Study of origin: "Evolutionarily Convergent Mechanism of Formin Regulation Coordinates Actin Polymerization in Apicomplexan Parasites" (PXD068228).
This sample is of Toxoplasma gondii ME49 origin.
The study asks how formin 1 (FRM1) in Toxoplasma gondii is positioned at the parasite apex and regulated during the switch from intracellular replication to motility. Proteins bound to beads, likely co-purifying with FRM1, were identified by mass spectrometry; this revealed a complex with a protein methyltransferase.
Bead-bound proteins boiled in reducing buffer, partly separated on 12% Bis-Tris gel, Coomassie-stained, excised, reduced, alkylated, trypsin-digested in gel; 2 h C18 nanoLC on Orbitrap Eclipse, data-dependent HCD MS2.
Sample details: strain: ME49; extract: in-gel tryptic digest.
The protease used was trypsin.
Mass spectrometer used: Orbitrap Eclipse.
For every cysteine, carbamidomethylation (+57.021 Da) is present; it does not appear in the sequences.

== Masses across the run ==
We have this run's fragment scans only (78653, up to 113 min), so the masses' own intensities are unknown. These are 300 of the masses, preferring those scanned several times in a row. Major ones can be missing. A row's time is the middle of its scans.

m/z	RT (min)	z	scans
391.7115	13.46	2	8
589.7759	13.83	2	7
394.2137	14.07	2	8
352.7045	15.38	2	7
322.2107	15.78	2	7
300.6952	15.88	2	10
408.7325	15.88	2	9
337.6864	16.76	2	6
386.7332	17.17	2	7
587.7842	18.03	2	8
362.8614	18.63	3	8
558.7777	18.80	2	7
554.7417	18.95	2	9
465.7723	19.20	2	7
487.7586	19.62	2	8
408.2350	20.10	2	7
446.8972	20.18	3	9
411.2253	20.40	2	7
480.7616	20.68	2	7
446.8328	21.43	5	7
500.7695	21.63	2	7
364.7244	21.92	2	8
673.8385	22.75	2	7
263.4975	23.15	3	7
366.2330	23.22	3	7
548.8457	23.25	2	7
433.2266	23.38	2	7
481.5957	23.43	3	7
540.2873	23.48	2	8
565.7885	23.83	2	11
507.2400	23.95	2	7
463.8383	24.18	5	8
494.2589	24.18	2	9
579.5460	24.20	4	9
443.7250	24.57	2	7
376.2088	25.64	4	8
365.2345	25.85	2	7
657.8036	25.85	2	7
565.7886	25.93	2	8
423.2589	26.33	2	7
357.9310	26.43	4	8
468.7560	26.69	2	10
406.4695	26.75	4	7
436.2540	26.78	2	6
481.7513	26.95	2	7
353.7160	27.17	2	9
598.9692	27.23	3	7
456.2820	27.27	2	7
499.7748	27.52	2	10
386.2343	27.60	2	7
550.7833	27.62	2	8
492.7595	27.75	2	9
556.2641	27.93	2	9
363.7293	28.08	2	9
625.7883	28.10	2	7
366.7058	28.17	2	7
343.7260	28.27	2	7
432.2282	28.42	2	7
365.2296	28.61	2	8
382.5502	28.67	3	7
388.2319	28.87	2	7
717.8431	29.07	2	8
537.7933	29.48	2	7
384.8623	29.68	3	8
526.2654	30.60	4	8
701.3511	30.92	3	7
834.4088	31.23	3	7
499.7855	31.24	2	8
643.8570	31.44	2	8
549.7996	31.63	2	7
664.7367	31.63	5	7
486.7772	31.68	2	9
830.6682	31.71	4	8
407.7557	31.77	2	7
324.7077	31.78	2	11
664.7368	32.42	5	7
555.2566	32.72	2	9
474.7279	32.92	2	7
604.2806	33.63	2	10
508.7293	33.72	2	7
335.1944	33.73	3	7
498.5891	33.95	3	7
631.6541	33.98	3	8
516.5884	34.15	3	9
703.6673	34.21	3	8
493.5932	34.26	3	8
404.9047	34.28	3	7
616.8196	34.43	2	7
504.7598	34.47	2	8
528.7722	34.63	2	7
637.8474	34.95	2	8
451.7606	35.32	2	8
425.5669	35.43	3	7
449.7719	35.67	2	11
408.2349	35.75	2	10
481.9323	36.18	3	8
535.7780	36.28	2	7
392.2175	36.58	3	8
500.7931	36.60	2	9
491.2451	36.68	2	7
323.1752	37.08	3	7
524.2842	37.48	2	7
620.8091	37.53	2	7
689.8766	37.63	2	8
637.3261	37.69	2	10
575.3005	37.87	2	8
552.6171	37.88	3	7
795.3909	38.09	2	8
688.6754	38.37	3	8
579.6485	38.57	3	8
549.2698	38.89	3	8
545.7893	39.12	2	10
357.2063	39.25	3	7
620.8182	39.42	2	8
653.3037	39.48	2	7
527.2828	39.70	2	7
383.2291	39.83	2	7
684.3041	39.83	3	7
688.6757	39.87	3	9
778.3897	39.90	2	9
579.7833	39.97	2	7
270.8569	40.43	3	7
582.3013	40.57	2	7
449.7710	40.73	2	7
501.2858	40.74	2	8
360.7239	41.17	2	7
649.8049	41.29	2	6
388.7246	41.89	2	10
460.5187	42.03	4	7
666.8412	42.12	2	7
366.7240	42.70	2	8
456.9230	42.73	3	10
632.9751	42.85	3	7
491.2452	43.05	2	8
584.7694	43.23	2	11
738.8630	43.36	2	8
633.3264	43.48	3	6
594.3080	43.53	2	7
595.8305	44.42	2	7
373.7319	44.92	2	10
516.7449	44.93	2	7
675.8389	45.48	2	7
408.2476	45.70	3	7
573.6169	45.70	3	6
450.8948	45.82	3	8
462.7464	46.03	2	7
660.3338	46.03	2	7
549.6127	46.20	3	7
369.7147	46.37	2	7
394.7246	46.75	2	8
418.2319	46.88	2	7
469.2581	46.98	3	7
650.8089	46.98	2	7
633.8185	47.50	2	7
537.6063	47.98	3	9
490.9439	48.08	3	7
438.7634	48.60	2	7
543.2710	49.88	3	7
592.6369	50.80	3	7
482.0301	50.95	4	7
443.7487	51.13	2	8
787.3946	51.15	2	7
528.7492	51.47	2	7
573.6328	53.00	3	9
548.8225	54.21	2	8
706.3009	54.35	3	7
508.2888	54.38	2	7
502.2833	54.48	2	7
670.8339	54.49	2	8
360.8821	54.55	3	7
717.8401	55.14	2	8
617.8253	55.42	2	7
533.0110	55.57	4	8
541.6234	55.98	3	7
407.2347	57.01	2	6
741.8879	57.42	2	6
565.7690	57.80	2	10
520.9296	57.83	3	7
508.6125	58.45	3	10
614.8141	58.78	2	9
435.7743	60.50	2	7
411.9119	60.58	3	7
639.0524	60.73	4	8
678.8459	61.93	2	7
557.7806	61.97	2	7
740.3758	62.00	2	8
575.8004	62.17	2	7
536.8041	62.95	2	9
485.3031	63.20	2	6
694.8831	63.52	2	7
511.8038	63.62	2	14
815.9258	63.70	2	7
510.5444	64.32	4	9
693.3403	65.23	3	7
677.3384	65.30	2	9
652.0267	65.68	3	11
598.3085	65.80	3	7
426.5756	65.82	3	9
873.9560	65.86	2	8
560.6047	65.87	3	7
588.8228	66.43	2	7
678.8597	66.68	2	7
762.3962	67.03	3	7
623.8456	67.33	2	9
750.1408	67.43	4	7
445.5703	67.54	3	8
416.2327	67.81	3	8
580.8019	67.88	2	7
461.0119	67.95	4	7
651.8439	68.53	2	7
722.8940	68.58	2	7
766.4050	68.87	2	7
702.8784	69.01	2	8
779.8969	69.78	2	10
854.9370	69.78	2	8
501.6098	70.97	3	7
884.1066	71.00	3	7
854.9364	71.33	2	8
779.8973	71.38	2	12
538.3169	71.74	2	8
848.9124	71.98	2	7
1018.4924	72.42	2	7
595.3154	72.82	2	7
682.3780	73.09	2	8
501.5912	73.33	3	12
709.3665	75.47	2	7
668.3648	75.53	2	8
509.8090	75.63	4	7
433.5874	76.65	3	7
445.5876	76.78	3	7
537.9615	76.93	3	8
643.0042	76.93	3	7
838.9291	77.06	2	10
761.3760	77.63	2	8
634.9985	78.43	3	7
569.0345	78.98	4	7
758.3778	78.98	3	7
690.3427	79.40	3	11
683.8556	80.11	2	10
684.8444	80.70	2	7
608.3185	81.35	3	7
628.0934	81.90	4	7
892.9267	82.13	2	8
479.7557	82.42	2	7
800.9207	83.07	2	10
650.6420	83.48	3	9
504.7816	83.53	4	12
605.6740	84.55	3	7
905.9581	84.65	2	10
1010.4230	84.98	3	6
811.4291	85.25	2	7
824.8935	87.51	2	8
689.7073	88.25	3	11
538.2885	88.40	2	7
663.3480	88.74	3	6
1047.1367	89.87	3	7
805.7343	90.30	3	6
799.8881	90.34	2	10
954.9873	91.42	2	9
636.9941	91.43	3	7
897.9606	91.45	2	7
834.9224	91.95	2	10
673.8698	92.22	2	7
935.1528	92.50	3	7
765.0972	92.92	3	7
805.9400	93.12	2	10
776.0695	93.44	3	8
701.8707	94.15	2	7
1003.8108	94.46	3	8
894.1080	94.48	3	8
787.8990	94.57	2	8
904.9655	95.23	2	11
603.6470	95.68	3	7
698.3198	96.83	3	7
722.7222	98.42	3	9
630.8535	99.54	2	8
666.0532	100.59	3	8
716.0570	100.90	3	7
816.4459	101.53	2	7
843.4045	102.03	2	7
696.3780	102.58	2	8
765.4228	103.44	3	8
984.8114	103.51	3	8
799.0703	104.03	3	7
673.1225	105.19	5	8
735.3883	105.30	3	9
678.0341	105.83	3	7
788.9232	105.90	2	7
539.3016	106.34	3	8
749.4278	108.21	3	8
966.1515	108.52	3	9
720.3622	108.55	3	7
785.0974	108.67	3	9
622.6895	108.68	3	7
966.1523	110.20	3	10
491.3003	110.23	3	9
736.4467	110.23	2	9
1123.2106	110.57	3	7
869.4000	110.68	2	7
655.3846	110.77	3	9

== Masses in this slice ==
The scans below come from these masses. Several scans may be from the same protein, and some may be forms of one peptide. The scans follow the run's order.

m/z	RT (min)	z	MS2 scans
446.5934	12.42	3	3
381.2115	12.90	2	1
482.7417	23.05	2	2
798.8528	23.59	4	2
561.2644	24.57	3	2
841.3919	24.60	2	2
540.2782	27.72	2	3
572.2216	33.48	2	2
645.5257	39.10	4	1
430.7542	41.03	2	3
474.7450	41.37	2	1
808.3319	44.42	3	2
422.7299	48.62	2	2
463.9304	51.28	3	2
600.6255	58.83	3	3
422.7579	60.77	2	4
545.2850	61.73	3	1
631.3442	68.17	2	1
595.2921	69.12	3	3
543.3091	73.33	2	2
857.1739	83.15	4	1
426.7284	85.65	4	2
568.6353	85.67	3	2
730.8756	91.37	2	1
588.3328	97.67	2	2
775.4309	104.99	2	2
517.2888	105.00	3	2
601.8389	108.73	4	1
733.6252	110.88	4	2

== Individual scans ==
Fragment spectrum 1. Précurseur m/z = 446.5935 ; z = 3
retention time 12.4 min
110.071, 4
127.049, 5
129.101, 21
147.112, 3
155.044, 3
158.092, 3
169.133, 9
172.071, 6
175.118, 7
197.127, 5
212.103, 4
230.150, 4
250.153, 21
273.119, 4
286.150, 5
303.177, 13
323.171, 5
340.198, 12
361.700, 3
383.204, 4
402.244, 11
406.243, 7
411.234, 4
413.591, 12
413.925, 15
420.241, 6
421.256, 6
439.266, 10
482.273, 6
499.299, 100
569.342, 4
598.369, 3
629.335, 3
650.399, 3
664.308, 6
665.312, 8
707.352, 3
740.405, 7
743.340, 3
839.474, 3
Peak annotations: b_2-NH3 = 155.04 | y_1-NH3 = 158.09 | int(VP-CO) = 169.13 | b_2 = 172.07 | y_1 = 175.12 | int(VP) = 197.13 | int(PN) = 212.10 | int(TK) = 230.15 | y_5 2+ = 250.15 | b_3 = 273.12 | y_3-NH3 = 286.15 | y_3 = 303.18 | int(KPN) = 340.20 | b_7-H2O 2+ = 361.70 | b_4-H2O = 383.20 | y_4 = 402.24 | b_8-H2O 2+ = 411.23 | b_8 2+ = 420.24 | int(PNKV) = 439.27 | y_5-NH3 = 482.27 | y_5 = 499.30 | y_6 = 598.37 | b_7 = 740.41 | b_8 = 839.47
Candidates:
1) GNTKPNKVPVAGR (99%)
Protein: Uncharacterized protein (TGME49_307810, S8EQQ8)

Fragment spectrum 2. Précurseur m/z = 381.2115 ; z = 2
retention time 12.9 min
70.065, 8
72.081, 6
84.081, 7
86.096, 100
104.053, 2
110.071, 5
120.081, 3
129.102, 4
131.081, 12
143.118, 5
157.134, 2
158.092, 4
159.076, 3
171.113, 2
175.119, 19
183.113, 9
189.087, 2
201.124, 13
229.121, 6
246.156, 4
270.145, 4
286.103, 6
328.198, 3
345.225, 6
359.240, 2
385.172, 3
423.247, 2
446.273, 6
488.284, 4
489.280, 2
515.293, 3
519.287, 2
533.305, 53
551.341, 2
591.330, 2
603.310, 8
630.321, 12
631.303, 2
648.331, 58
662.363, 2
Peak annotations: Imm-V = 72.08 | Imm-L/I = 86.10 | int(VA-CO) = 143.12 | y_1-NH3 = 158.09 | int(VA) = 171.11 | y_1 = 175.12 | int(ST) = 189.09 | a_2 = 201.12 | b_2 = 229.12 | y_2 = 246.16 | y_3-NH3 = 328.20 | y_3 = 345.23 | y_4 = 446.27 | y_5-H2O = 515.29 | y_5 = 533.31 | y_6-H2O = 630.32 | y_6-NH3 = 631.30 | y_6 = 648.33
Candidates:
1) IDSTVAR (99%)
Protein: Exonuclease 1 (TGME49_212250, S8G5D9)

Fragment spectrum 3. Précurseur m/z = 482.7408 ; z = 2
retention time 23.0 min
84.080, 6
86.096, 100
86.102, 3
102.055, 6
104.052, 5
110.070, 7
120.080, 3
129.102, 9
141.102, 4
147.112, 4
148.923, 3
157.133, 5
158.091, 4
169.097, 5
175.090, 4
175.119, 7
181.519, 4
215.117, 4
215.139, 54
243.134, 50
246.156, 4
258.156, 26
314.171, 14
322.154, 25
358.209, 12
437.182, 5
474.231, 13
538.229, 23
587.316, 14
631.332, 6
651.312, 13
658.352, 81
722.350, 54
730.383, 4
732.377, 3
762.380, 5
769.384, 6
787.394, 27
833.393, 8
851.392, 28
Peak annotations: Imm-L/I = 86.10 | Imm-E = 102.06 | Imm-M = 104.05 | y_1-NH3 = 158.09 | y_1 = 175.12 | a_2 = 215.14 | b_2 = 243.13 | y_2-CH4SO = 258.16 | b_3 = 314.17 | y_2 = 322.15 | y_3 = 437.18 | precursor-NH3 2+ = 474.23 | y_4 = 538.23 | y_5-CH4SO = 587.32 | y_5 = 651.31 | y_6-CH4SO = 658.35 | y_6 = 722.35 | y_7-CH4SO = 787.39 | y_7 = 851.39
Candidates:
1) IEALTDM[Oxidation]R (99%)
Protein: Exonuclease 1 (TGME49_212250, S8G5D9)

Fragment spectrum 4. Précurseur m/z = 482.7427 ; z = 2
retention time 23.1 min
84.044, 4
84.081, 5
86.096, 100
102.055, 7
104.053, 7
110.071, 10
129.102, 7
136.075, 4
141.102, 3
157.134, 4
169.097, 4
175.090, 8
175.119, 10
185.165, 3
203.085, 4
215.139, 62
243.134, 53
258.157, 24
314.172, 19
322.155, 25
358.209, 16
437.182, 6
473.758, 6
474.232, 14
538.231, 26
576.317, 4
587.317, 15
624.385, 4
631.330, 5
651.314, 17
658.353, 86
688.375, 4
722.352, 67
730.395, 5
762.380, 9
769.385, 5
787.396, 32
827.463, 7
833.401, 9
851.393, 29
The same precursor as scan 3 and at about the same time. The peaks in common include that scan's b_3, y_1, y_2, y_3, y_4, y_5, y_6 and y_7.
Peak annotations: Imm-E-H2O = 84.04 | Imm-L/I = 86.10 | Imm-E = 102.06 | Imm-M = 104.05 | y_1 = 175.12 | a_2 = 215.14 | b_2 = 243.13 | y_2-CH4SO = 258.16 | b_3 = 314.17 | y_2 = 322.16 | y_3 = 437.18 | precursor-NH3 2+ = 474.23 | y_4 = 538.23 | y_5-CH4SO = 587.32 | y_5 = 651.31 | y_6-CH4SO = 658.35 | y_6 = 722.35 | y_7-CH4SO = 787.40 | y_7 = 851.39
Candidates:
1) IEALTDM[Oxidation]R (99%)
Protein: Exonuclease 1 (TGME49_212250, S8G5D9)

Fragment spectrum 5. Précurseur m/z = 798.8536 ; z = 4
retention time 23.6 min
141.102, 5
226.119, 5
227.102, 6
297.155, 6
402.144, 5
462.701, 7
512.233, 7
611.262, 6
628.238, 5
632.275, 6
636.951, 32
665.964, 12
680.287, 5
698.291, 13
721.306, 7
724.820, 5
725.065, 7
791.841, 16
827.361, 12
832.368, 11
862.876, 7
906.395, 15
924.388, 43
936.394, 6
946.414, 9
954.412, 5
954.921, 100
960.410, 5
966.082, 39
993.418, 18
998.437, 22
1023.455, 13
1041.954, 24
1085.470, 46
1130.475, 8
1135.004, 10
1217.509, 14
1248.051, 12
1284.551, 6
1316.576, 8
Peak annotations: a_2 = 141.10 | int(PQ) = 226.12 | int(PE) = 227.10 | b_3 = 297.16 | int(PGCS) = 402.14 | b_6 = 611.26 | int(PGCSPE) = 628.24 | y_19 3+ = 636.95 | y_20 3+ = 665.96 | b_7-H2O = 680.29 | b_7 = 698.29 | y_6 = 721.31 | y_15 2+ = 791.84 | y_16 2+ = 827.36 | y_25 3+ = 832.37 | y_17 2+ = 862.88 | y_18 2+ = 906.40 | b_9 = 924.39 | y_9 = 936.39 | y_19-NH3 2+ = 946.41 | y_19 2+ = 954.92 | y_29 3+ = 966.08 | y_10 = 993.42 | y_20 2+ = 998.44 | b_10 = 1023.46 | y_21 2+ = 1041.95 | y_22 2+ = 1085.47 | y_11 = 1130.48 | y_23 2+ = 1135.00 | y_12 = 1217.51 | y_25 2+ = 1248.05 | b_13 = 1284.55 | y_13 = 1316.58
Candidates:
1) APQPGCSPEVSSSPSAAHEVSHGGSANACNSR (90%)
2) PAQPGCSPEVSSSPSAAHEVSHGGSANACNSR (10%)
The order of two neighbouring residues is in doubt.
Protein: Uncharacterized protein (TGME49_307810, S8EQQ8)

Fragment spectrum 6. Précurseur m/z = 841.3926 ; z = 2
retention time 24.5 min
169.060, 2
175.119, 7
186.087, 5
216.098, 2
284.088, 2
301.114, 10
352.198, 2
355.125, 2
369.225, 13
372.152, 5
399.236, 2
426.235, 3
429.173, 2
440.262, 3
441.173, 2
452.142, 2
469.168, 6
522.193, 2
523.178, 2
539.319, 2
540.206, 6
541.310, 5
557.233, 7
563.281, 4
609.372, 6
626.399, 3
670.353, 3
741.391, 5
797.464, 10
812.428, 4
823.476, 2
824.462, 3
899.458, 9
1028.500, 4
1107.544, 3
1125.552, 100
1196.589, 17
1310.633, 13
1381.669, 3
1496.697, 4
Peak annotations: b_2-NH3 = 169.06 | y_1 = 175.12 | b_2 = 186.09 | b_3-NH3 = 284.09 | b_3 = 301.11 | y_3-NH3 = 352.20 | b_4-NH3 = 355.13 | y_3 = 369.23 | b_4 = 372.15 | int(QDAN) = 429.17 | y_4 = 440.26 | b_5-NH3 = 469.17 | b_6-NH3 = 540.21 | y_5 = 541.31 | b_6 = 557.23 | y_11 2+ = 563.28 | y_6 = 670.35 | y_7 = 741.39 | y_8 = 812.43 | y_9 = 899.46 | y_10 = 1028.50 | y_11-H2O = 1107.54 | y_11 = 1125.55 | y_12 = 1196.59 | y_13 = 1310.63 | y_14 = 1381.67 | y_15 = 1496.70
Candidates:
1) GQDANAPESAAETAPPR (99%)
Protein: Uncharacterized protein (TGME49_307810, S8EQQ8)

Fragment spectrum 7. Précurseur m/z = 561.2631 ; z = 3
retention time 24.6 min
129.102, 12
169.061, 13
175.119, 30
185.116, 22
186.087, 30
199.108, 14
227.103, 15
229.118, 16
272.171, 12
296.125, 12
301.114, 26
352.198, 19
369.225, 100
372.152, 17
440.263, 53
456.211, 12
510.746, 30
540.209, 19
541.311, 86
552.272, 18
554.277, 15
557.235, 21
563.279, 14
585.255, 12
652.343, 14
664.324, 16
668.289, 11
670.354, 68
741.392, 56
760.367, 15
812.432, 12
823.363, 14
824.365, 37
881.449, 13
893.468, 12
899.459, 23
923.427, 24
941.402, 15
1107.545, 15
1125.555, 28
Same neutral mass as scan 6, in a different charge state and at about the same time. Shared peaks include that scan's y_4, y_5, y_6, y_7, y_8, y_9, y_11 and y_11 2+.
Peak annotations: b_2-NH3 = 169.06 | y_1 = 175.12 | y_3 2+ = 185.12 | b_2 = 186.09 | int(PE-CO) = 199.11 | int(PE) = 227.10 | y_2 = 272.17 | b_3 = 301.11 | y_3-NH3 = 352.20 | y_3 = 369.23 | b_4 = 372.15 | y_4 = 440.26 | int(PESAA) = 456.21 | b_6-NH3 = 540.21 | y_5 = 541.31 | y_11-H2O 2+ = 554.28 | b_6 = 557.24 | y_11 2+ = 563.28 | int(PESAAE) = 585.26 | y_6-H2O = 652.34 | y_6 = 670.35 | y_7 = 741.39 | y_8 = 812.43 | y_9-H2O = 881.45 | y_9 = 899.46 | b_10 = 941.40 | y_11-H2O = 1107.55 | y_11 = 1125.56
Candidates:
1) GQDANAPESAAETAPPR (99%)
Protein: Uncharacterized protein (TGME49_307810, S8EQQ8)

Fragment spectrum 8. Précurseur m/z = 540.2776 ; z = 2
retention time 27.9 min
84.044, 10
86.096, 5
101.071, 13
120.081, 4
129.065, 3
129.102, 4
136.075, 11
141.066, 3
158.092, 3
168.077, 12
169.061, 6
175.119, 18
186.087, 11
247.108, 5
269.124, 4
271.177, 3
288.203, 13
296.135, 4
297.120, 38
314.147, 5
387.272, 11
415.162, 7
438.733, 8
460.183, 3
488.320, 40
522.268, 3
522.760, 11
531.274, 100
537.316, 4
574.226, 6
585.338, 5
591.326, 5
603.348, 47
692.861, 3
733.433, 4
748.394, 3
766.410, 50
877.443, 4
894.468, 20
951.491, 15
Peak annotations: Imm-Q-NH3 = 84.04 | Imm-L/I = 86.10 | a_1 = 101.07 | Imm-Y = 136.08 | a_2 = 158.09 | b_2-H2O = 168.08 | b_2-NH3 = 169.06 | y_1 = 175.12 | b_2 = 186.09 | y_2-NH3 = 271.18 | y_2 = 288.20 | b_3-H2O = 296.14 | b_3-NH3 = 297.12 | b_3 = 314.15 | y_3 = 387.27 | y_7-H2O 2+ = 438.73 | b_4-NH3 = 460.18 | y_4 = 488.32 | precursor-H2O 2+ = 531.27 | b_5-H2O = 574.23 | y_5-H2O = 585.34 | y_5 = 603.35 | y_6-H2O = 748.39 | y_6 = 766.41 | y_7-NH3 = 877.44 | y_7 = 894.47 | y_8 = 951.49
Candidates:
1) QGQYDTVIR (99%)
Protein: Uncharacterized protein (TGME49_307810, S8EQQ8)

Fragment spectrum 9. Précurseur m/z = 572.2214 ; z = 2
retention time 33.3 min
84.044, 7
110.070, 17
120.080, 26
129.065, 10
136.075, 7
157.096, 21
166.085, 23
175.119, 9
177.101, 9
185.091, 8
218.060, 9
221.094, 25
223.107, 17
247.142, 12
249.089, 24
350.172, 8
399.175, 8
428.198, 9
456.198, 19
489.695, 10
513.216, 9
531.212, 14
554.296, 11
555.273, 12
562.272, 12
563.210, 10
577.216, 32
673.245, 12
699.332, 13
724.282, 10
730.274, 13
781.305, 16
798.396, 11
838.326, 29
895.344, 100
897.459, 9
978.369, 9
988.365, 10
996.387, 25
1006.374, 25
Peak annotations: Imm-H = 110.07 | Imm-F = 120.08 | y_1 = 166.09 | b_2-CH4SO = 185.09 | int(GC) = 218.06 | a_2 = 221.09 | y_2 = 223.11 | b_2 = 249.09 | int(GGFH) = 399.18 | y_10-H2O 2+ = 489.70 | precursor-H2O 2+ = 563.21 | y_5 = 577.22 | y_6 = 724.28 | y_7 = 781.31 | y_8 = 838.33 | y_9 = 895.34 | y_10 = 996.39
Candidates:
1) M[Oxidation]TGGGFHGCGF (99%)
Protein: Uncharacterized protein (TGME49_307810, S8EQQ8)

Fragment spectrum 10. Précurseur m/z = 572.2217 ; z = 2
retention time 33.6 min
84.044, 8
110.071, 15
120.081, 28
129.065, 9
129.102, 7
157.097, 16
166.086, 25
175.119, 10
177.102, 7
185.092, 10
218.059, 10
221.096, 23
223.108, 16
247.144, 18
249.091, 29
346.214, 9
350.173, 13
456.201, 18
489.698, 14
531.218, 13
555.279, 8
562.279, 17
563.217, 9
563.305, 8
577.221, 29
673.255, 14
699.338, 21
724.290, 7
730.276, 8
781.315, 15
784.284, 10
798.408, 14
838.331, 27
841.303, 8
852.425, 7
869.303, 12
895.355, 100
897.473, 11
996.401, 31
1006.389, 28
The same precursor as scan 9 and at about the same time. The peaks in common include that scan's y_1, y_2, y_5, y_6, y_7, y_8, y_9 and y_10.
Peak annotations: Imm-H = 110.07 | Imm-F = 120.08 | y_1 = 166.09 | b_2-CH4SO = 185.09 | int(GC) = 218.06 | a_2 = 221.10 | y_2 = 223.11 | b_2 = 249.09 | y_10-H2O 2+ = 489.70 | precursor-H2O 2+ = 563.22 | y_5 = 577.22 | y_6 = 724.29 | y_7 = 781.32 | y_8 = 838.33 | y_9 = 895.36 | y_10 = 996.40
Candidates:
1) M[Oxidation]TGGGFHGCGF (99%)
Protein: Uncharacterized protein (TGME49_307810, S8EQQ8)
Apparently also in the isolation window: VFVVHGGLCR (2+, m/z 572.31): y_1 = 175.12 | b_2 = 247.14 | b_3 = 346.21 | y_5 = 562.28 | y_6 = 699.34 | y_7 = 798.41 | y_8 = 897.47

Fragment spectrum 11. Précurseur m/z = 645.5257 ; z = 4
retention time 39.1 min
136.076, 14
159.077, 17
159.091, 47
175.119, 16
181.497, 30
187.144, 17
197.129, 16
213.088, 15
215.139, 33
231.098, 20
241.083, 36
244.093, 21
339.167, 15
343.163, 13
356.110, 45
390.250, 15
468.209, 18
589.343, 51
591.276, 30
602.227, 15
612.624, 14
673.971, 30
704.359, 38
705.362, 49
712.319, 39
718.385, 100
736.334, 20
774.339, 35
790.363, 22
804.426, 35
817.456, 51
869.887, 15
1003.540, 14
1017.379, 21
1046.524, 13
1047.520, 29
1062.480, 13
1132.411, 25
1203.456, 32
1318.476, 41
Peak annotations: Imm-W = 159.09 | y_1 = 175.12 | a_2 = 231.10 | b_2-H2O = 241.08 | int(DAG) = 244.09 | b_3-H2O = 356.11 | y_3 = 390.25 | y_5 = 589.34 | y_17 3+ = 673.97 | y_18 3+ = 712.32 | y_6 = 718.39 | y_20 3+ = 774.34 | y_7 = 817.46 | y_8 = 1003.54
Candidates:
1) EEDADAGRDEEEDDWVEAQSKR (90%)
Protein: Uncharacterized protein (TGME49_307810, S8EQQ8)

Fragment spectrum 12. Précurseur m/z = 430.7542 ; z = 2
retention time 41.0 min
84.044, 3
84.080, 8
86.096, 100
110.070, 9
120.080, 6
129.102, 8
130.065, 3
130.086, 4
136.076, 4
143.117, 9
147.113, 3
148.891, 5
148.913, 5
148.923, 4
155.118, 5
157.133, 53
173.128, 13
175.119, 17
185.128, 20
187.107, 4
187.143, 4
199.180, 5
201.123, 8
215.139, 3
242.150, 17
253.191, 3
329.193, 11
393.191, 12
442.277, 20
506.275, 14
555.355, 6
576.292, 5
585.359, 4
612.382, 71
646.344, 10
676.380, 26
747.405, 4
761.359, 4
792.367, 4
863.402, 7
Peak annotations: Imm-L/I = 86.10 | a_2 = 157.13 | y_1 = 175.12 | b_2 = 185.13 | b_3 = 242.15 | y_3-CH4SO = 329.19 | y_3 = 393.19 | y_4-CH4SO = 442.28 | y_4 = 506.28 | y_6-CH4SO = 612.38 | y_6 = 676.38
Candidates:
1) ALGLIAM[Oxidation]R (99%)
Protein: Exonuclease 1 (TGME49_212250, S8G5D9)

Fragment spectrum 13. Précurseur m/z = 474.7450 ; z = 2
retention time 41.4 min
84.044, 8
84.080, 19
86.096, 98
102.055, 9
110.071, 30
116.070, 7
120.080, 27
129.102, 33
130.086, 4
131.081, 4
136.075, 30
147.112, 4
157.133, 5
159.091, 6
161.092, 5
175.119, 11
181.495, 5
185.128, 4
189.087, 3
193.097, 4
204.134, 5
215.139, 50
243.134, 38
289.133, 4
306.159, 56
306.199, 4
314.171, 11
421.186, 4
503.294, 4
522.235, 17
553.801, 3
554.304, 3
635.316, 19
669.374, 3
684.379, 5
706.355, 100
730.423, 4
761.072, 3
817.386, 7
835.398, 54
Against scan 3, this peptide measures about 15.99 Da lighter. Shared peaks include scan 3's b_2, b_3 and y_1. Moved by the same mass: that scan's y_2 to 306.16, y_3 to 421.19, y_4 to 522.24, y_5 to 635.32, y_6 to 706.36.
Peak annotations: Imm-E-H2O = 84.04 | Imm-L/I = 86.10 | Imm-E = 102.06 | int(AL-CO) = 157.13 | y_1 = 175.12 | int(AL) = 185.13 | a_2 = 215.14 | b_2 = 243.13 | y_2-NH3 = 289.13 | y_2 = 306.16 | b_3 = 314.17 | y_3 = 421.19 | y_4 = 522.24 | y_5 = 635.32 | y_6 = 706.36 | y_7-H2O = 817.39 | y_7 = 835.40
Candidates:
1) IEALTDMR (99%)
Protein: Exonuclease 1 (TGME49_212250, S8G5D9)

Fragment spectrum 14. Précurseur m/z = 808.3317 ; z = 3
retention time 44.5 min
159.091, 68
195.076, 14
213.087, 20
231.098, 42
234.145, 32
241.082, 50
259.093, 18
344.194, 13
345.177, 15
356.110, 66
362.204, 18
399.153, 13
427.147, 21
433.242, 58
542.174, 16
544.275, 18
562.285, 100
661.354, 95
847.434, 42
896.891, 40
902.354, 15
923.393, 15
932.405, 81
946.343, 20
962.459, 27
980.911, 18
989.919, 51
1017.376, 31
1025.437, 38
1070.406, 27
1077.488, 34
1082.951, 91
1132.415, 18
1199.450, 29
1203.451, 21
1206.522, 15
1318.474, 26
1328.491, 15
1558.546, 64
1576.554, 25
Against scan 11, the neutral mass is about 156.10 Da lighter. Moved by the same mass: scan 11's y_3 to 234.15 (y_2 here), y_5 to 433.24 (y_4 here), y_6 to 562.29 (y_5 here), y_7 to 661.35 (y_6 here), y_8 to 847.43 (y_7 here).
Peak annotations: Imm-W = 159.09 | a_2 = 231.10 | y_2 = 234.15 | b_2-H2O = 241.08 | b_2 = 259.09 | y_3-H2O = 344.19 | y_3-NH3 = 345.18 | b_3-H2O = 356.11 | y_3 = 362.20 | b_4-H2O = 427.15 | y_4 = 433.24 | b_5-H2O = 542.17 | y_5-H2O = 544.28 | y_5 = 562.29 | y_6 = 661.35 | y_7 = 847.43 | y_15 2+ = 896.89 | y_16-H2O 2+ = 923.39 | y_16 2+ = 932.41 | y_8 = 962.46 | y_17-H2O 2+ = 980.91 | y_17 2+ = 989.92 | y_18 2+ = 1025.44 | b_10-H2O = 1070.41 | y_9 = 1077.49 | y_19 2+ = 1082.95 | b_11-H2O = 1199.45 | y_10 = 1206.52 | b_12-H2O = 1328.49 | b_14-H2O = 1558.55 | b_14 = 1576.55
Candidates:
1) EEDADAGRDEEEDDWVEAQSK (99%)
Protein: Uncharacterized protein (TGME49_307810, S8EQQ8)

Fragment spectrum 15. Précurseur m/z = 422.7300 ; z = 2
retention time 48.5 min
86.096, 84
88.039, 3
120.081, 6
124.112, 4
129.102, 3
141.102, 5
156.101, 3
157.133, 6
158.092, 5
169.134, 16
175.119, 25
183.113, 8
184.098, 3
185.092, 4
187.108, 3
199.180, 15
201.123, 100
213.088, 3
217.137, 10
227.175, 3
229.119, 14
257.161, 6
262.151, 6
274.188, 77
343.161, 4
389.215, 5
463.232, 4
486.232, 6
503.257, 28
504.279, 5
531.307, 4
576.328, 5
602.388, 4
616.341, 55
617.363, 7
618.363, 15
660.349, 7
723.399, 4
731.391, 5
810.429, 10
Peak annotations: Imm-L/I = 86.10 | a_1 = 88.04 | y_1-NH3 = 158.09 | y_1 = 175.12 | int(LL-CO) = 199.18 | a_2 = 201.12 | int(LL) = 227.18 | b_2 = 229.12 | y_2-NH3 = 257.16 | y_2 = 274.19 | int(LND) = 343.16 | y_3 = 389.22 | y_4-NH3 = 486.23 | y_4 = 503.26 | y_5 = 616.34
Candidates:
1) DLLNDVR (99%)
Protein: Exonuclease 1 (TGME49_212250, S8G5D9)

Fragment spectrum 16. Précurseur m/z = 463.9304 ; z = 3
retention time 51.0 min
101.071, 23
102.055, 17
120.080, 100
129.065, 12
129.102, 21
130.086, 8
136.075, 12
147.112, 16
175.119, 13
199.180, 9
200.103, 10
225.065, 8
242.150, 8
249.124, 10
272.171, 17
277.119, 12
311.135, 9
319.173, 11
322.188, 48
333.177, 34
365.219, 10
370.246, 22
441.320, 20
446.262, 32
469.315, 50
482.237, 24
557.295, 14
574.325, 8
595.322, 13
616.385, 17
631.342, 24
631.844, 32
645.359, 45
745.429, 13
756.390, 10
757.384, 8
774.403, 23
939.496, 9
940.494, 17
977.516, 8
Peak annotations: Imm-Q = 101.07 | Imm-E = 102.06 | b_3-H2O 2+ = 120.08 | int(AG) = 129.07 | y_1-H2O = 129.10 | y_1-NH3 = 130.09 | y_1 = 147.11 | int(AQ) = 200.10 | int(QL) = 242.15 | int(FE-CO) = 249.12 | int(FE) = 277.12 | y_3 = 333.18 | b_4 = 370.25 | a_5 = 441.32 | y_4 = 446.26 | b_5 = 469.32 | y_5-NH3 = 557.30 | y_5 = 574.33 | b_6 = 616.39 | y_12 2+ = 631.34 | y_12 2+ isotope = 631.84 | y_6 = 645.36 | b_7 = 745.43 | y_7-H2O = 756.39 | y_7-NH3 = 757.38 | y_7 = 774.40
Candidates:
1) KAGLVFEAQLGEK (99%)
Protein: Uncharacterized protein (TGME49_307810, S8EQQ8)

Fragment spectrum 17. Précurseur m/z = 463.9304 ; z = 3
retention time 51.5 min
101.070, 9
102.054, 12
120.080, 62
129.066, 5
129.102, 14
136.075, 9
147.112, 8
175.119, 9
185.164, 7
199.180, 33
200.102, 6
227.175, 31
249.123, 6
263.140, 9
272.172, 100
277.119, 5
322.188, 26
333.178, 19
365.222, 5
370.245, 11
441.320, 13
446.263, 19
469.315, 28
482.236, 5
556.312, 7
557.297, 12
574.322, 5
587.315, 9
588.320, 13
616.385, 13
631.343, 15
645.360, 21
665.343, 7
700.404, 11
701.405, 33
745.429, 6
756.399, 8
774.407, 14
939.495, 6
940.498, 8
Same precursor as scan 16 and at about the same time. Recurring here: scan 16's b_7, y_1, y_3, y_4, y_5, y_6, y_7 and y_12 2+.
Peak annotations: Imm-Q = 101.07 | Imm-E = 102.05 | b_3-H2O 2+ = 120.08 | int(AG) = 129.07 | y_1-H2O = 129.10 | y_1 = 147.11 | int(AQ) = 200.10 | int(FE-CO) = 249.12 | int(FE) = 277.12 | y_3 = 333.18 | b_4 = 370.25 | a_5 = 441.32 | y_4 = 446.26 | b_5 = 469.32 | y_5-H2O = 556.31 | y_5-NH3 = 557.30 | y_5 = 574.32 | y_11-NH3 2+ = 587.32 | b_6 = 616.39 | y_12 2+ = 631.34 | y_6 = 645.36 | b_7 = 745.43 | y_7-H2O = 756.40 | y_7 = 774.41
Candidates:
1) KAGLVFEAQLGEK (99%)
Protein: Uncharacterized protein (TGME49_307810, S8EQQ8)

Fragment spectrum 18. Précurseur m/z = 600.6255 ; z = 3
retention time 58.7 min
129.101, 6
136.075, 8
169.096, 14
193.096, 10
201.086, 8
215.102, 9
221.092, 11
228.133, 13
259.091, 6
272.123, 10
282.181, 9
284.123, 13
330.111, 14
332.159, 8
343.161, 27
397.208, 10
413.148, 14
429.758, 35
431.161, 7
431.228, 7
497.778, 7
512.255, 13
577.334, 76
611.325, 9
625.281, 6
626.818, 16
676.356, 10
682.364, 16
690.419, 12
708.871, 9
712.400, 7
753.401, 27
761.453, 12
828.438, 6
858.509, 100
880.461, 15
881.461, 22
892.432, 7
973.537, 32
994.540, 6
Peak annotations: b_2 = 201.09 | b_3-CH4SO = 284.12 | b_3-H2O = 330.11 | b_4-H2O = 431.16 | y_9 2+ = 497.78 | y_4 = 512.26 | y_5 = 611.33 | y_11 2+ = 626.82 | y_12 2+ = 676.36 | y_6 = 682.36 | y_7 = 753.40 | y_8 = 881.46 | y_9 = 994.54
Candidates:
1) EAM[Oxidation]TVEELQAAVHEAR (99%)
Protein: Uncharacterized protein (TGME49_307810, S8EQQ8)

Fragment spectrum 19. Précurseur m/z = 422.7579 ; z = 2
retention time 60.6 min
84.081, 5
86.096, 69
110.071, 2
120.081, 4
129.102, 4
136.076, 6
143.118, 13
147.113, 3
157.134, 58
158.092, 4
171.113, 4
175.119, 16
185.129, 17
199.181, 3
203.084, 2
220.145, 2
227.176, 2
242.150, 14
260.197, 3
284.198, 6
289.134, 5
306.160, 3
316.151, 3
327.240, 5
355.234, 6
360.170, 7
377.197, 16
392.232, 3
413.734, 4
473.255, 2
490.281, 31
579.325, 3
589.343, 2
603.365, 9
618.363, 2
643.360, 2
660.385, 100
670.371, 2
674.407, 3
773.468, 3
Relative to scan 12, this peptide measures about 15.99 Da lighter. The peaks in common include that scan's b_2, b_3 and y_1. Shifted by that mass: scan 12's y_3 to 377.20, y_4 to 490.28, y_6 to 660.39.
Peak annotations: Imm-L/I = 86.10 | int(LG-CO) = 143.12 | a_2 = 157.13 | y_1-NH3 = 158.09 | int(LG) = 171.11 | y_1 = 175.12 | b_2 = 185.13 | int(LI-CO) = 199.18 | int(AM) = 203.08 | int(LI) = 227.18 | b_3 = 242.15 | int(LGL) = 284.20 | y_2-NH3 = 289.13 | y_2 = 306.16 | a_4 = 327.24 | b_4 = 355.23 | y_3-NH3 = 360.17 | y_3 = 377.20 | y_4-NH3 = 473.26 | y_4 = 490.28 | y_5 = 603.37 | y_6-NH3 = 643.36 | y_6 = 660.39 | y_7 = 773.47
Candidates:
1) ALGLIAMR (99%)
Protein: Exonuclease 1 (TGME49_212250, S8G5D9)

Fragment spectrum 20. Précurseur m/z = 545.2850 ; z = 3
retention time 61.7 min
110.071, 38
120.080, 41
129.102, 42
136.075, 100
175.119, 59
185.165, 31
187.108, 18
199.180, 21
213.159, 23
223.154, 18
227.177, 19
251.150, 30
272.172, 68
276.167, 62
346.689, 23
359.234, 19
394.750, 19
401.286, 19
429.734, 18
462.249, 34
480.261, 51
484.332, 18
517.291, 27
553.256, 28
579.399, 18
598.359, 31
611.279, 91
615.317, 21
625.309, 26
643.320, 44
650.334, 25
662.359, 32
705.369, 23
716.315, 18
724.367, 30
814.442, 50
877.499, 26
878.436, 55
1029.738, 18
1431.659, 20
Peak annotations: Imm-H = 110.07 | Imm-Y = 136.08 | y_1 = 175.12 | a_2 = 223.15 | b_2 = 251.15 | y_3 = 401.29 | b_4-H2O = 462.25 | b_4 = 480.26 | b_5-H2O = 625.31 | b_5 = 643.32 | y_5 = 662.36 | y_7-CH4SO = 814.44 | y_7 = 878.44
Candidates:
1) HLQTYLSENM[Oxidation]LLR (99%)
Protein: Exonuclease 1 (TGME49_212250, S8G5D9)

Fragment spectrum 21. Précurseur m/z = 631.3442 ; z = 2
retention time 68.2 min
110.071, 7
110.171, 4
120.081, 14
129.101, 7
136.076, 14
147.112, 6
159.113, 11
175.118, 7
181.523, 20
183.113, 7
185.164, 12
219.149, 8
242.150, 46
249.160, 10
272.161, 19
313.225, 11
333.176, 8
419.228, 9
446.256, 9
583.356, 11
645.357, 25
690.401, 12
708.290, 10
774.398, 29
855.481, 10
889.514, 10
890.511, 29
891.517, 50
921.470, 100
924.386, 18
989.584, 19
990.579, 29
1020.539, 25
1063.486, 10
Against scan 16, this peptide measures about 128.10 Da lighter. Recurring here: that scan's y_1, y_3, y_4, y_6 and y_7. Shifted by that mass: that scan's b_4 to 242.15 (b_3 here).
Peak annotations: Imm-F = 120.08 | y_1-H2O = 129.10 | y_1 = 147.11 | b_3 = 242.15 | y_3 = 333.18 | y_4 = 446.26 | y_6 = 645.36 | y_7 = 774.40 | y_8 = 921.47 | y_9 = 1020.54
Candidates:
1) AGLVFEAQLGEK (99%)
Protein: Uncharacterized protein (TGME49_307810, S8EQQ8)

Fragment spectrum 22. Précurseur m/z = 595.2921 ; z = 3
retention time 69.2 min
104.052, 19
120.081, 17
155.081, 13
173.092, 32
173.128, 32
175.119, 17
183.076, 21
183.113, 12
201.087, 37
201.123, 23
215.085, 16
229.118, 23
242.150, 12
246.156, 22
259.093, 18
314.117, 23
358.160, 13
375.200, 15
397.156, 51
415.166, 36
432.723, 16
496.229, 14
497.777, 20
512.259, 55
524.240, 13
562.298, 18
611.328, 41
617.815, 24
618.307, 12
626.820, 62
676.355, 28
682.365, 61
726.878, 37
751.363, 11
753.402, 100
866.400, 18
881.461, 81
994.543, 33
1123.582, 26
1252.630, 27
Compared with scan 18, the neutral mass is about 16.00 Da lighter. Recurring here: scan 18's y_5, y_6, y_7, y_8, y_9, y_9 2+, y_11 2+ and y_12 2+.
Peak annotations: Imm-M = 104.05 | a_2 = 173.09 | int(TV-CO) = 173.13 | y_1 = 175.12 | b_2-H2O = 183.08 | int(TV-H2O) = 183.11 | b_2 = 201.09 | int(TV) = 201.12 | int(VE) = 229.12 | int(LQ) = 242.15 | y_2 = 246.16 | int(EE) = 259.09 | b_3-H2O = 314.12 | int(VEE) = 358.16 | y_3 = 375.20 | b_4-H2O = 415.17 | y_8-NH3 2+ = 432.72 | y_9 2+ = 497.78 | y_4 = 512.26 | y_10 2+ = 562.30 | y_5 = 611.33 | y_11-H2O 2+ = 617.82 | y_11-NH3 2+ = 618.31 | y_11 2+ = 626.82 | y_12 2+ = 676.36 | y_6 = 682.37 | y_13 2+ = 726.88 | y_7 = 753.40 | y_8 = 881.46 | y_9 = 994.54 | y_10 = 1123.58 | y_11 = 1252.63
Candidates:
1) EAMTVEELQAAVHEAR (99%)
Protein: Uncharacterized protein (TGME49_307810, S8EQQ8)

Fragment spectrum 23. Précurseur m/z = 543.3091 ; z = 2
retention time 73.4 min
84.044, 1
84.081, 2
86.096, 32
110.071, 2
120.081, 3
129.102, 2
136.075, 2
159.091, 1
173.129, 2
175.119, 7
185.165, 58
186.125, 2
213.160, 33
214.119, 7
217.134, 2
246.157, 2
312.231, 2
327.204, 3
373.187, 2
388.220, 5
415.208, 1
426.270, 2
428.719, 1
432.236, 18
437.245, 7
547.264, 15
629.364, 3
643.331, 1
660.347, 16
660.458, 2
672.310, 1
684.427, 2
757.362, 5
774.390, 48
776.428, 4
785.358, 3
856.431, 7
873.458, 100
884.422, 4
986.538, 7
Peak annotations: Imm-L/I = 86.10 | Imm-W = 159.09 | y_1 = 175.12 | a_2 = 185.17 | int(VN-CO) = 186.13 | b_2 = 213.16 | int(VN) = 214.12 | y_2 = 246.16 | b_3 = 312.23 | int(IVN) = 327.20 | y_3-NH3 = 415.21 | b_4 = 426.27 | y_7-NH3 2+ = 428.72 | y_3 = 432.24 | y_4 = 547.26 | y_5 = 660.35 | y_6-NH3 = 757.36 | y_6 = 774.39 | y_7-NH3 = 856.43 | y_7 = 873.46 | y_8 = 986.54
Candidates:
1) VIVNIDWAR (99%)
Protein: Exonuclease 1 (TGME49_212250, S8G5D9)

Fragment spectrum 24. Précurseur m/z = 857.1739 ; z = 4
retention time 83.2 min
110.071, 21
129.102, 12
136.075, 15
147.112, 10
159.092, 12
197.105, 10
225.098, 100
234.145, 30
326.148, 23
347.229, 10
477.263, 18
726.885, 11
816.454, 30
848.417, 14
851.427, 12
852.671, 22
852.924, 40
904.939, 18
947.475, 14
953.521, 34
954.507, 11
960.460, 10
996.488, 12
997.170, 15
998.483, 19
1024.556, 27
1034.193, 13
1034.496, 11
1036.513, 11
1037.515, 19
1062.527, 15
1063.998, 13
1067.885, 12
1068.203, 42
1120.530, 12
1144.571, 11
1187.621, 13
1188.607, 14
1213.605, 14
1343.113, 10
Peak annotations: Imm-H = 110.07 | y_1-H2O = 129.10 | Imm-Y = 136.08 | y_1 = 147.11 | Imm-W = 159.09 | a_2 = 197.11 | b_2 = 225.10 | y_2 = 234.15 | b_3 = 326.15 | y_3 = 347.23 | y_10 2+ = 477.26 | y_9 = 816.45 | precursor-H2O 4+ = 852.67 | precursor-NH3 4+ = 852.92 | b_16 2+ = 904.94 | y_26 3+ = 947.48 | y_10 = 953.52 | y_27 3+ = 996.49 | y_11 = 1024.56 | y_28 3+ = 1034.19 | y_29 3+ = 1067.89 | y_21 2+ = 1144.57 | y_12 = 1187.62
Candidates:
1) SHTLFSSQIHQQIDEGWMLYAHGGGQVALSK (90%)
Protein: Exonuclease 1 (TGME49_212250, S8G5D9)

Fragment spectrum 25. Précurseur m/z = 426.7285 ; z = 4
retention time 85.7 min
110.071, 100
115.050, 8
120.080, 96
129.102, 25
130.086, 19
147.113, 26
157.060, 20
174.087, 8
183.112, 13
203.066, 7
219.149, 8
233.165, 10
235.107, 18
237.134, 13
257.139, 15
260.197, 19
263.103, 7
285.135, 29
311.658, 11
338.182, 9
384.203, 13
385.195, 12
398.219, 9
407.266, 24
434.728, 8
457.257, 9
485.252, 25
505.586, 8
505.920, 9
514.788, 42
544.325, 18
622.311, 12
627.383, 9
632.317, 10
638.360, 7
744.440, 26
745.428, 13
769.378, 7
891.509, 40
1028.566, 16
Peak annotations: Imm-H = 110.07 | Imm-F = 120.08 | y_1-H2O = 129.10 | y_1-NH3 = 130.09 | y_1 = 147.11 | int(SD) = 203.07 | int(FS) = 235.11 | int(VH) = 237.13 | int(HF-CO) = 257.14 | y_2 = 260.20 | int(DF) = 263.10 | int(HF) = 285.14 | int(SLH) = 338.18 | int(FVH) = 384.20 | int(LHF) = 398.22 | y_3 = 407.27 | int(HFSL) = 485.25 | y_8 2+ = 514.79 | y_4 = 544.33 | y_6 = 744.44 | y_7 = 891.51 | y_8 = 1028.57
Candidates:
1) INSDFVHFSLHFLK (99%)
Protein: Exonuclease 1 (TGME49_212250, S8G5D9)

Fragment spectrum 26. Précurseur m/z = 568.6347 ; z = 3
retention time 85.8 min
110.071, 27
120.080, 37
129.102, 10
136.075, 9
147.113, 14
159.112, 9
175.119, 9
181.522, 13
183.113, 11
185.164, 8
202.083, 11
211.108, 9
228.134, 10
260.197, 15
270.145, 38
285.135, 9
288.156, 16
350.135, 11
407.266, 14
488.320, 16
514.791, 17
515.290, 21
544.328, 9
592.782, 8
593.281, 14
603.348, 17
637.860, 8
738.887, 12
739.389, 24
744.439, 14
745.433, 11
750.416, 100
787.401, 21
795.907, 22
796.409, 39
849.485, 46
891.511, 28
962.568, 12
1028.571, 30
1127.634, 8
Same neutral mass as scan 25, at another charge and at about the same time. The peaks in common include that scan's y_1, y_2, y_3, y_4, y_6, y_7, y_8 and y_8 2+.
Peak annotations: Imm-H = 110.07 | Imm-F = 120.08 | y_1-H2O = 129.10 | y_1 = 147.11 | b_2-NH3 = 211.11 | b_2 = 228.13 | y_2 = 260.20 | int(SDF) = 350.14 | y_3 = 407.27 | y_8 2+ = 514.79 | y_8 2+ isotope = 515.29 | y_4 = 544.33 | y_10 2+ = 637.86 | y_12 2+ = 738.89 | y_6 = 744.44 | y_13-NH3 2+ = 787.40 | y_13 2+ = 795.91 | y_13 2+ isotope = 796.41 | y_7 = 891.51 | y_8 = 1028.57 | y_9 = 1127.63
Candidates:
1) INSDFVHFSLHFLK (99%)
Protein: Exonuclease 1 (TGME49_212250, S8G5D9)

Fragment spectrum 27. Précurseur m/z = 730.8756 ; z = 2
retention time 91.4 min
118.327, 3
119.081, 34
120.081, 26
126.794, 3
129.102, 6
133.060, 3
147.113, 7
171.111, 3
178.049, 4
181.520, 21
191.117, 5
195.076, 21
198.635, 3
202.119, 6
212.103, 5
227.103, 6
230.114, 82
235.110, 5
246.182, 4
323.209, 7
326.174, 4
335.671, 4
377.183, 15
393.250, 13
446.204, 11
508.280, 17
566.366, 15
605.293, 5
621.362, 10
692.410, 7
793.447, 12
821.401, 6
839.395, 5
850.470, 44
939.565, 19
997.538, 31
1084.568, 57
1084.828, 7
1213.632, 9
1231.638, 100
Peak annotations: Imm-F = 120.08 | y_1-H2O = 129.10 | y_1 = 147.11 | a_2 = 202.12 | b_2-H2O = 212.10 | b_2 = 230.11 | int(FS) = 235.11 | y_2 = 246.18 | b_3 = 377.18 | y_3 = 393.25 | b_4-H2O = 446.20 | y_4 = 508.28 | y_5 = 621.36 | y_7 = 793.45 | y_8 = 850.47 | y_9 = 997.54 | y_10 = 1084.57 | y_11-H2O = 1213.63 | y_11 = 1231.64
Candidates:
1) TQFSFGTAIDFVK (99%)
Protein: Exonuclease 1 (TGME49_212250, S8G5D9)

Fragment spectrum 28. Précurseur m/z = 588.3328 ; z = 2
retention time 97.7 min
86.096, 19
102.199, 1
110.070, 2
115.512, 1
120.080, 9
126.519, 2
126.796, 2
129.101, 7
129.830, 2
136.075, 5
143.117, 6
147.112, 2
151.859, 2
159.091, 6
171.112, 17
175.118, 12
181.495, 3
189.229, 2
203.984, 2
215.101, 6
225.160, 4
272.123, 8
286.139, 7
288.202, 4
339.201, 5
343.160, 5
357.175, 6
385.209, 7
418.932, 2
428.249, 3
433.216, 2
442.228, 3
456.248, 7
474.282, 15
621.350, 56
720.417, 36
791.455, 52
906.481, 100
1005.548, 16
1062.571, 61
Peak annotations: Imm-L/I = 86.10 | Imm-F = 120.08 | a_2 = 143.12 | Imm-W = 159.09 | b_2 = 171.11 | y_1 = 175.12 | int(VD) = 215.10 | int(GVD) = 272.12 | int(VDA) = 286.14 | y_2 = 288.20 | int(GVDA) = 343.16 | b_4 = 385.21 | a_5 = 428.25 | b_5 = 456.25 | y_3 = 474.28 | y_4 = 621.35 | y_5 = 720.42 | y_6 = 791.46 | y_7 = 906.48 | y_8 = 1005.55 | y_9 = 1062.57
Candidates:
1) LGVDAVFWLR (99%)
Protein: Exonuclease 1 (TGME49_212250, S8G5D9)

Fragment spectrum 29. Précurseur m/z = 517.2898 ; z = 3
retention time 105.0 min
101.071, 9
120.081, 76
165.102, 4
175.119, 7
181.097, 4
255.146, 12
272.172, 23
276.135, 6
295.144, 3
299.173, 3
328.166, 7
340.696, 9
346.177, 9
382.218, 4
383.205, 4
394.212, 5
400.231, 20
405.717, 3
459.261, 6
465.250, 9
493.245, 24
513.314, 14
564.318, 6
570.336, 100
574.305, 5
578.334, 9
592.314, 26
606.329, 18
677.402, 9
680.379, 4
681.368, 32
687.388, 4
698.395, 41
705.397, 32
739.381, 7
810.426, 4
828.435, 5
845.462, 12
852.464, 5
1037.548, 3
Peak annotations: Imm-Q = 101.07 | Imm-F = 120.08 | y_1 = 175.12 | y_2-NH3 = 255.15 | y_2 = 272.17 | int(FQ) = 276.14 | int(FF) = 295.14 | int(QGL) = 299.17 | int(PTF-H2O) = 328.17 | int(PTF) = 346.18 | y_3-H2O = 382.22 | y_3-NH3 = 383.21 | int(FFV) = 394.21 | y_3 = 400.23 | b_4 = 459.26 | int(PTFF) = 493.25 | y_4 = 513.31 | y_5 = 570.34 | a_5 = 578.33 | int(PTFFV) = 592.31 | b_5 = 606.33 | a_6 = 677.40 | y_6-NH3 = 681.37 | b_6-H2O = 687.39 | y_6 = 698.40 | b_6 = 705.40 | int(PTFFVF) = 739.38 | y_7-NH3 = 828.44 | y_7 = 845.46 | b_7 = 852.46 | b_9 = 1037.55
Candidates:
1) IPTFFVFQGLQPR (99%)
Protein: Exonuclease 1 (TGME49_212250, S8G5D9)

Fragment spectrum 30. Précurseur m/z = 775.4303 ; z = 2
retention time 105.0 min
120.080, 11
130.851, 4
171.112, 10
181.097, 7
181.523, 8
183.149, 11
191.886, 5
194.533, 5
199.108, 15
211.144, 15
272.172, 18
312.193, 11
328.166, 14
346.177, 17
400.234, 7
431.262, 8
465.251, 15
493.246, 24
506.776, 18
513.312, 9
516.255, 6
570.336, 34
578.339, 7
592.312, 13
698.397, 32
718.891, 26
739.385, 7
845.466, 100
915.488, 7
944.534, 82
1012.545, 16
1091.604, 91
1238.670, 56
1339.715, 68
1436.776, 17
Same neutral mass as scan 29, in a different charge state and at about the same time. The peaks in common include scan 29's y_2, y_3, y_4, y_5, y_6 and y_7.
Peak annotations: Imm-F = 120.08 | int(GL) = 171.11 | int(PT-H2O) = 181.10 | a_2 = 183.15 | int(PT) = 199.11 | b_2 = 211.14 | y_2 = 272.17 | b_3 = 312.19 | int(PTF-H2O) = 328.17 | int(PTF) = 346.18 | y_3 = 400.23 | int(PTFF) = 493.25 | y_4 = 513.31 | y_5 = 570.34 | int(PTFFV) = 592.31 | y_6 = 698.40 | y_12 2+ = 718.89 | int(PTFFVF) = 739.39 | y_7 = 845.47 | y_8 = 944.53 | y_9 = 1091.60 | y_10 = 1238.67 | y_11 = 1339.72 | y_12 = 1436.78
Candidates:
1) IPTFFVFQGLQPR (99%)
Protein: Exonuclease 1 (TGME49_212250, S8G5D9)

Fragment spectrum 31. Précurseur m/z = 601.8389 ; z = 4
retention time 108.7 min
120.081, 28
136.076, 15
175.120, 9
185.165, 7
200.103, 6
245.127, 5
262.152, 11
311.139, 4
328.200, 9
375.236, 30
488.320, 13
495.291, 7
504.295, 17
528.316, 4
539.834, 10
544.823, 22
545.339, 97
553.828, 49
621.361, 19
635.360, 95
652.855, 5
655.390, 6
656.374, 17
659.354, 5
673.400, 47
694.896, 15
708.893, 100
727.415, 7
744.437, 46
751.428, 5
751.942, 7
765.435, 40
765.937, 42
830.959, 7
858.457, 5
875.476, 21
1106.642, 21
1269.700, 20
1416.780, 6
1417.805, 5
Peak annotations: Imm-F = 120.08 | Imm-Y = 136.08 | y_1 = 175.12 | a_2 = 185.17 | int(AQ) = 200.10 | y_2-NH3 = 245.13 | y_2 = 262.15 | int(YF) = 311.14 | y_6-H2O 2+ = 328.20 | y_3 = 375.24 | y_4 = 488.32 | b_9-H2O 2+ = 495.29 | b_9 2+ = 504.30 | y_5-NH3 = 528.32 | b_10-H2O 2+ = 544.82 | y_5 = 545.34 | b_10 2+ = 553.83 | b_11 2+ = 635.36 | y_6-H2O = 655.39 | y_6-NH3 = 656.37 | y_6 = 673.40 | b_12 2+ = 708.89 | y_7-NH3 = 727.42 | y_7 = 744.44 | b_13 2+ = 765.44 | b_13 2+ isotope = 765.94 | b_14 2+ = 830.96 | y_8-NH3 = 858.46 | y_8 = 875.48 | b_10 = 1106.64 | b_11 = 1269.70 | b_12 = 1416.78
Candidates:
1) IVGHRLPFSVYFLMAQGILSR (99%)
Protein: Exonuclease 1 (TGME49_212250, S8G5D9)

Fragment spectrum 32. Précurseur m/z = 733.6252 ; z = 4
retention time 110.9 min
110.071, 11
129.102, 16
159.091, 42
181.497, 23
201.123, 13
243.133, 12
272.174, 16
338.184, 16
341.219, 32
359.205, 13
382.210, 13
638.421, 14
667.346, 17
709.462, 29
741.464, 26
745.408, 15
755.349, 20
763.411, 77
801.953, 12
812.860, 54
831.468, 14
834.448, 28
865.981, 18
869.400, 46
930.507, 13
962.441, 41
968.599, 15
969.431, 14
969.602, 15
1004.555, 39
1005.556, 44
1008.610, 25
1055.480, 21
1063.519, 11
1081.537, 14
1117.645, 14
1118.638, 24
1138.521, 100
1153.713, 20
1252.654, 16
Peak annotations: Imm-H = 110.07 | Imm-W = 159.09 | int(SI) = 201.12 | int(IE) = 243.13 | y_2 = 338.18 | b_6 = 638.42 | y_5 = 667.35 | b_7 = 709.46 | y_12 2+ = 755.35 | y_13 2+ = 812.86 | y_14 2+ = 869.40 | y_15 2+ = 962.44 | b_10 = 1008.61 | y_17 2+ = 1055.48 | y_9 = 1138.52
Candidates:
1) KLPSVLALGEWLDFSHPCVDSIEYR (90%)
Protein: Exonuclease 1 (TGME49_212250, S8G5D9)
Apparently also in the isolation window: EPLEQIEEILGLAPSTHPPK (3+, m/z 733.40): y_3 = 341.22 | y_7 = 763.41 | y_8 = 834.45 | y_10 = 1004.56 | y_11 = 1117.65

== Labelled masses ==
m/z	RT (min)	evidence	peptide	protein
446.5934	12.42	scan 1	GNTKPNKVPVAGR	Uncharacterized protein (S8EQQ8)
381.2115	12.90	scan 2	IDSTVAR	Exonuclease 1 (S8G5D9)
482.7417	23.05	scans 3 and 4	IEALTDM[Oxidation]R	Exonuclease 1 (S8G5D9)
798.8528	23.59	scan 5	APQPGCSPEVSSSPSAAHEVSHGGSANACNSR	Uncharacterized protein (S8EQQ8)
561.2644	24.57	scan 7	GQDANAPESAAETAPPR	Uncharacterized protein (S8EQQ8)
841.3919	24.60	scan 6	GQDANAPESAAETAPPR	Uncharacterized protein (S8EQQ8)
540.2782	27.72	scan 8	QGQYDTVIR	Uncharacterized protein (S8EQQ8)
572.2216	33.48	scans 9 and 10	M[Oxidation]TGGGFHGCGF	Uncharacterized protein (S8EQQ8)
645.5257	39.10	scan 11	EEDADAGRDEEEDDWVEAQSKR	Uncharacterized protein (S8EQQ8)
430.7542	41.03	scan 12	ALGLIAM[Oxidation]R	Exonuclease 1 (S8G5D9)
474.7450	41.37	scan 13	IEALTDMR	Exonuclease 1 (S8G5D9)
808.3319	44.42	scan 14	EEDADAGRDEEEDDWVEAQSK	Uncharacterized protein (S8EQQ8)
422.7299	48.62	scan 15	DLLNDVR	Exonuclease 1 (S8G5D9)
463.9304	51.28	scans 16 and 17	KAGLVFEAQLGEK	Uncharacterized protein (S8EQQ8)
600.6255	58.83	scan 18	EAM[Oxidation]TVEELQAAVHEAR	Uncharacterized protein (S8EQQ8)
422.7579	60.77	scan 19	ALGLIAMR	Exonuclease 1 (S8G5D9)
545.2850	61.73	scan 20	HLQTYLSENM[Oxidation]LLR	Exonuclease 1 (S8G5D9)
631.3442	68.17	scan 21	AGLVFEAQLGEK	Uncharacterized protein (S8EQQ8)
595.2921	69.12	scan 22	EAMTVEELQAAVHEAR	Uncharacterized protein (S8EQQ8)
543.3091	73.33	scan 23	VIVNIDWAR	Exonuclease 1 (S8G5D9)
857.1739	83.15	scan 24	SHTLFSSQIHQQIDEGWMLYAHGGGQVALSK	Exonuclease 1 (S8G5D9)
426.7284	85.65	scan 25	INSDFVHFSLHFLK	Exonuclease 1 (S8G5D9)
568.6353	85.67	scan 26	INSDFVHFSLHFLK	Exonuclease 1 (S8G5D9)
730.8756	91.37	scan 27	TQFSFGTAIDFVK	Exonuclease 1 (S8G5D9)
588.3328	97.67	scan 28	LGVDAVFWLR	Exonuclease 1 (S8G5D9)
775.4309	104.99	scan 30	IPTFFVFQGLQPR	Exonuclease 1 (S8G5D9)
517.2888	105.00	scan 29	IPTFFVFQGLQPR	Exonuclease 1 (S8G5D9)
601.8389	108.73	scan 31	IVGHRLPFSVYFLMAQGILSR	Exonuclease 1 (S8G5D9)
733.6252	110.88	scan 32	KLPSVLALGEWLDFSHPCVDSIEYR	Exonuclease 1 (S8G5D9)

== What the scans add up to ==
- Scans 1, 5, 6, 7, 8, 9, 10, 11, 14, 16, 17, 18, 21 and 22: 10 peptides of Uncharacterized protein (TGME49_307810, S8EQQ8). These scans cover residues 96-117, 202-233, 263-279, 297-309, 334-342, 380-408 and 413-423 of its 423 residues.
- Scans 2, 3, 4, 12, 13, 15, 19, 20, 23, 24, 25, 26, 27, 28, 29, 30, 31 and 32: 13 peptides of Exonuclease 1 (TGME49_212250, S8G5D9). These scans cover residues 5-17, 21-38, 74-117, 125-138, 181-189, 239-251, 318-370, 376-383 and 417-423 of its 767 residues.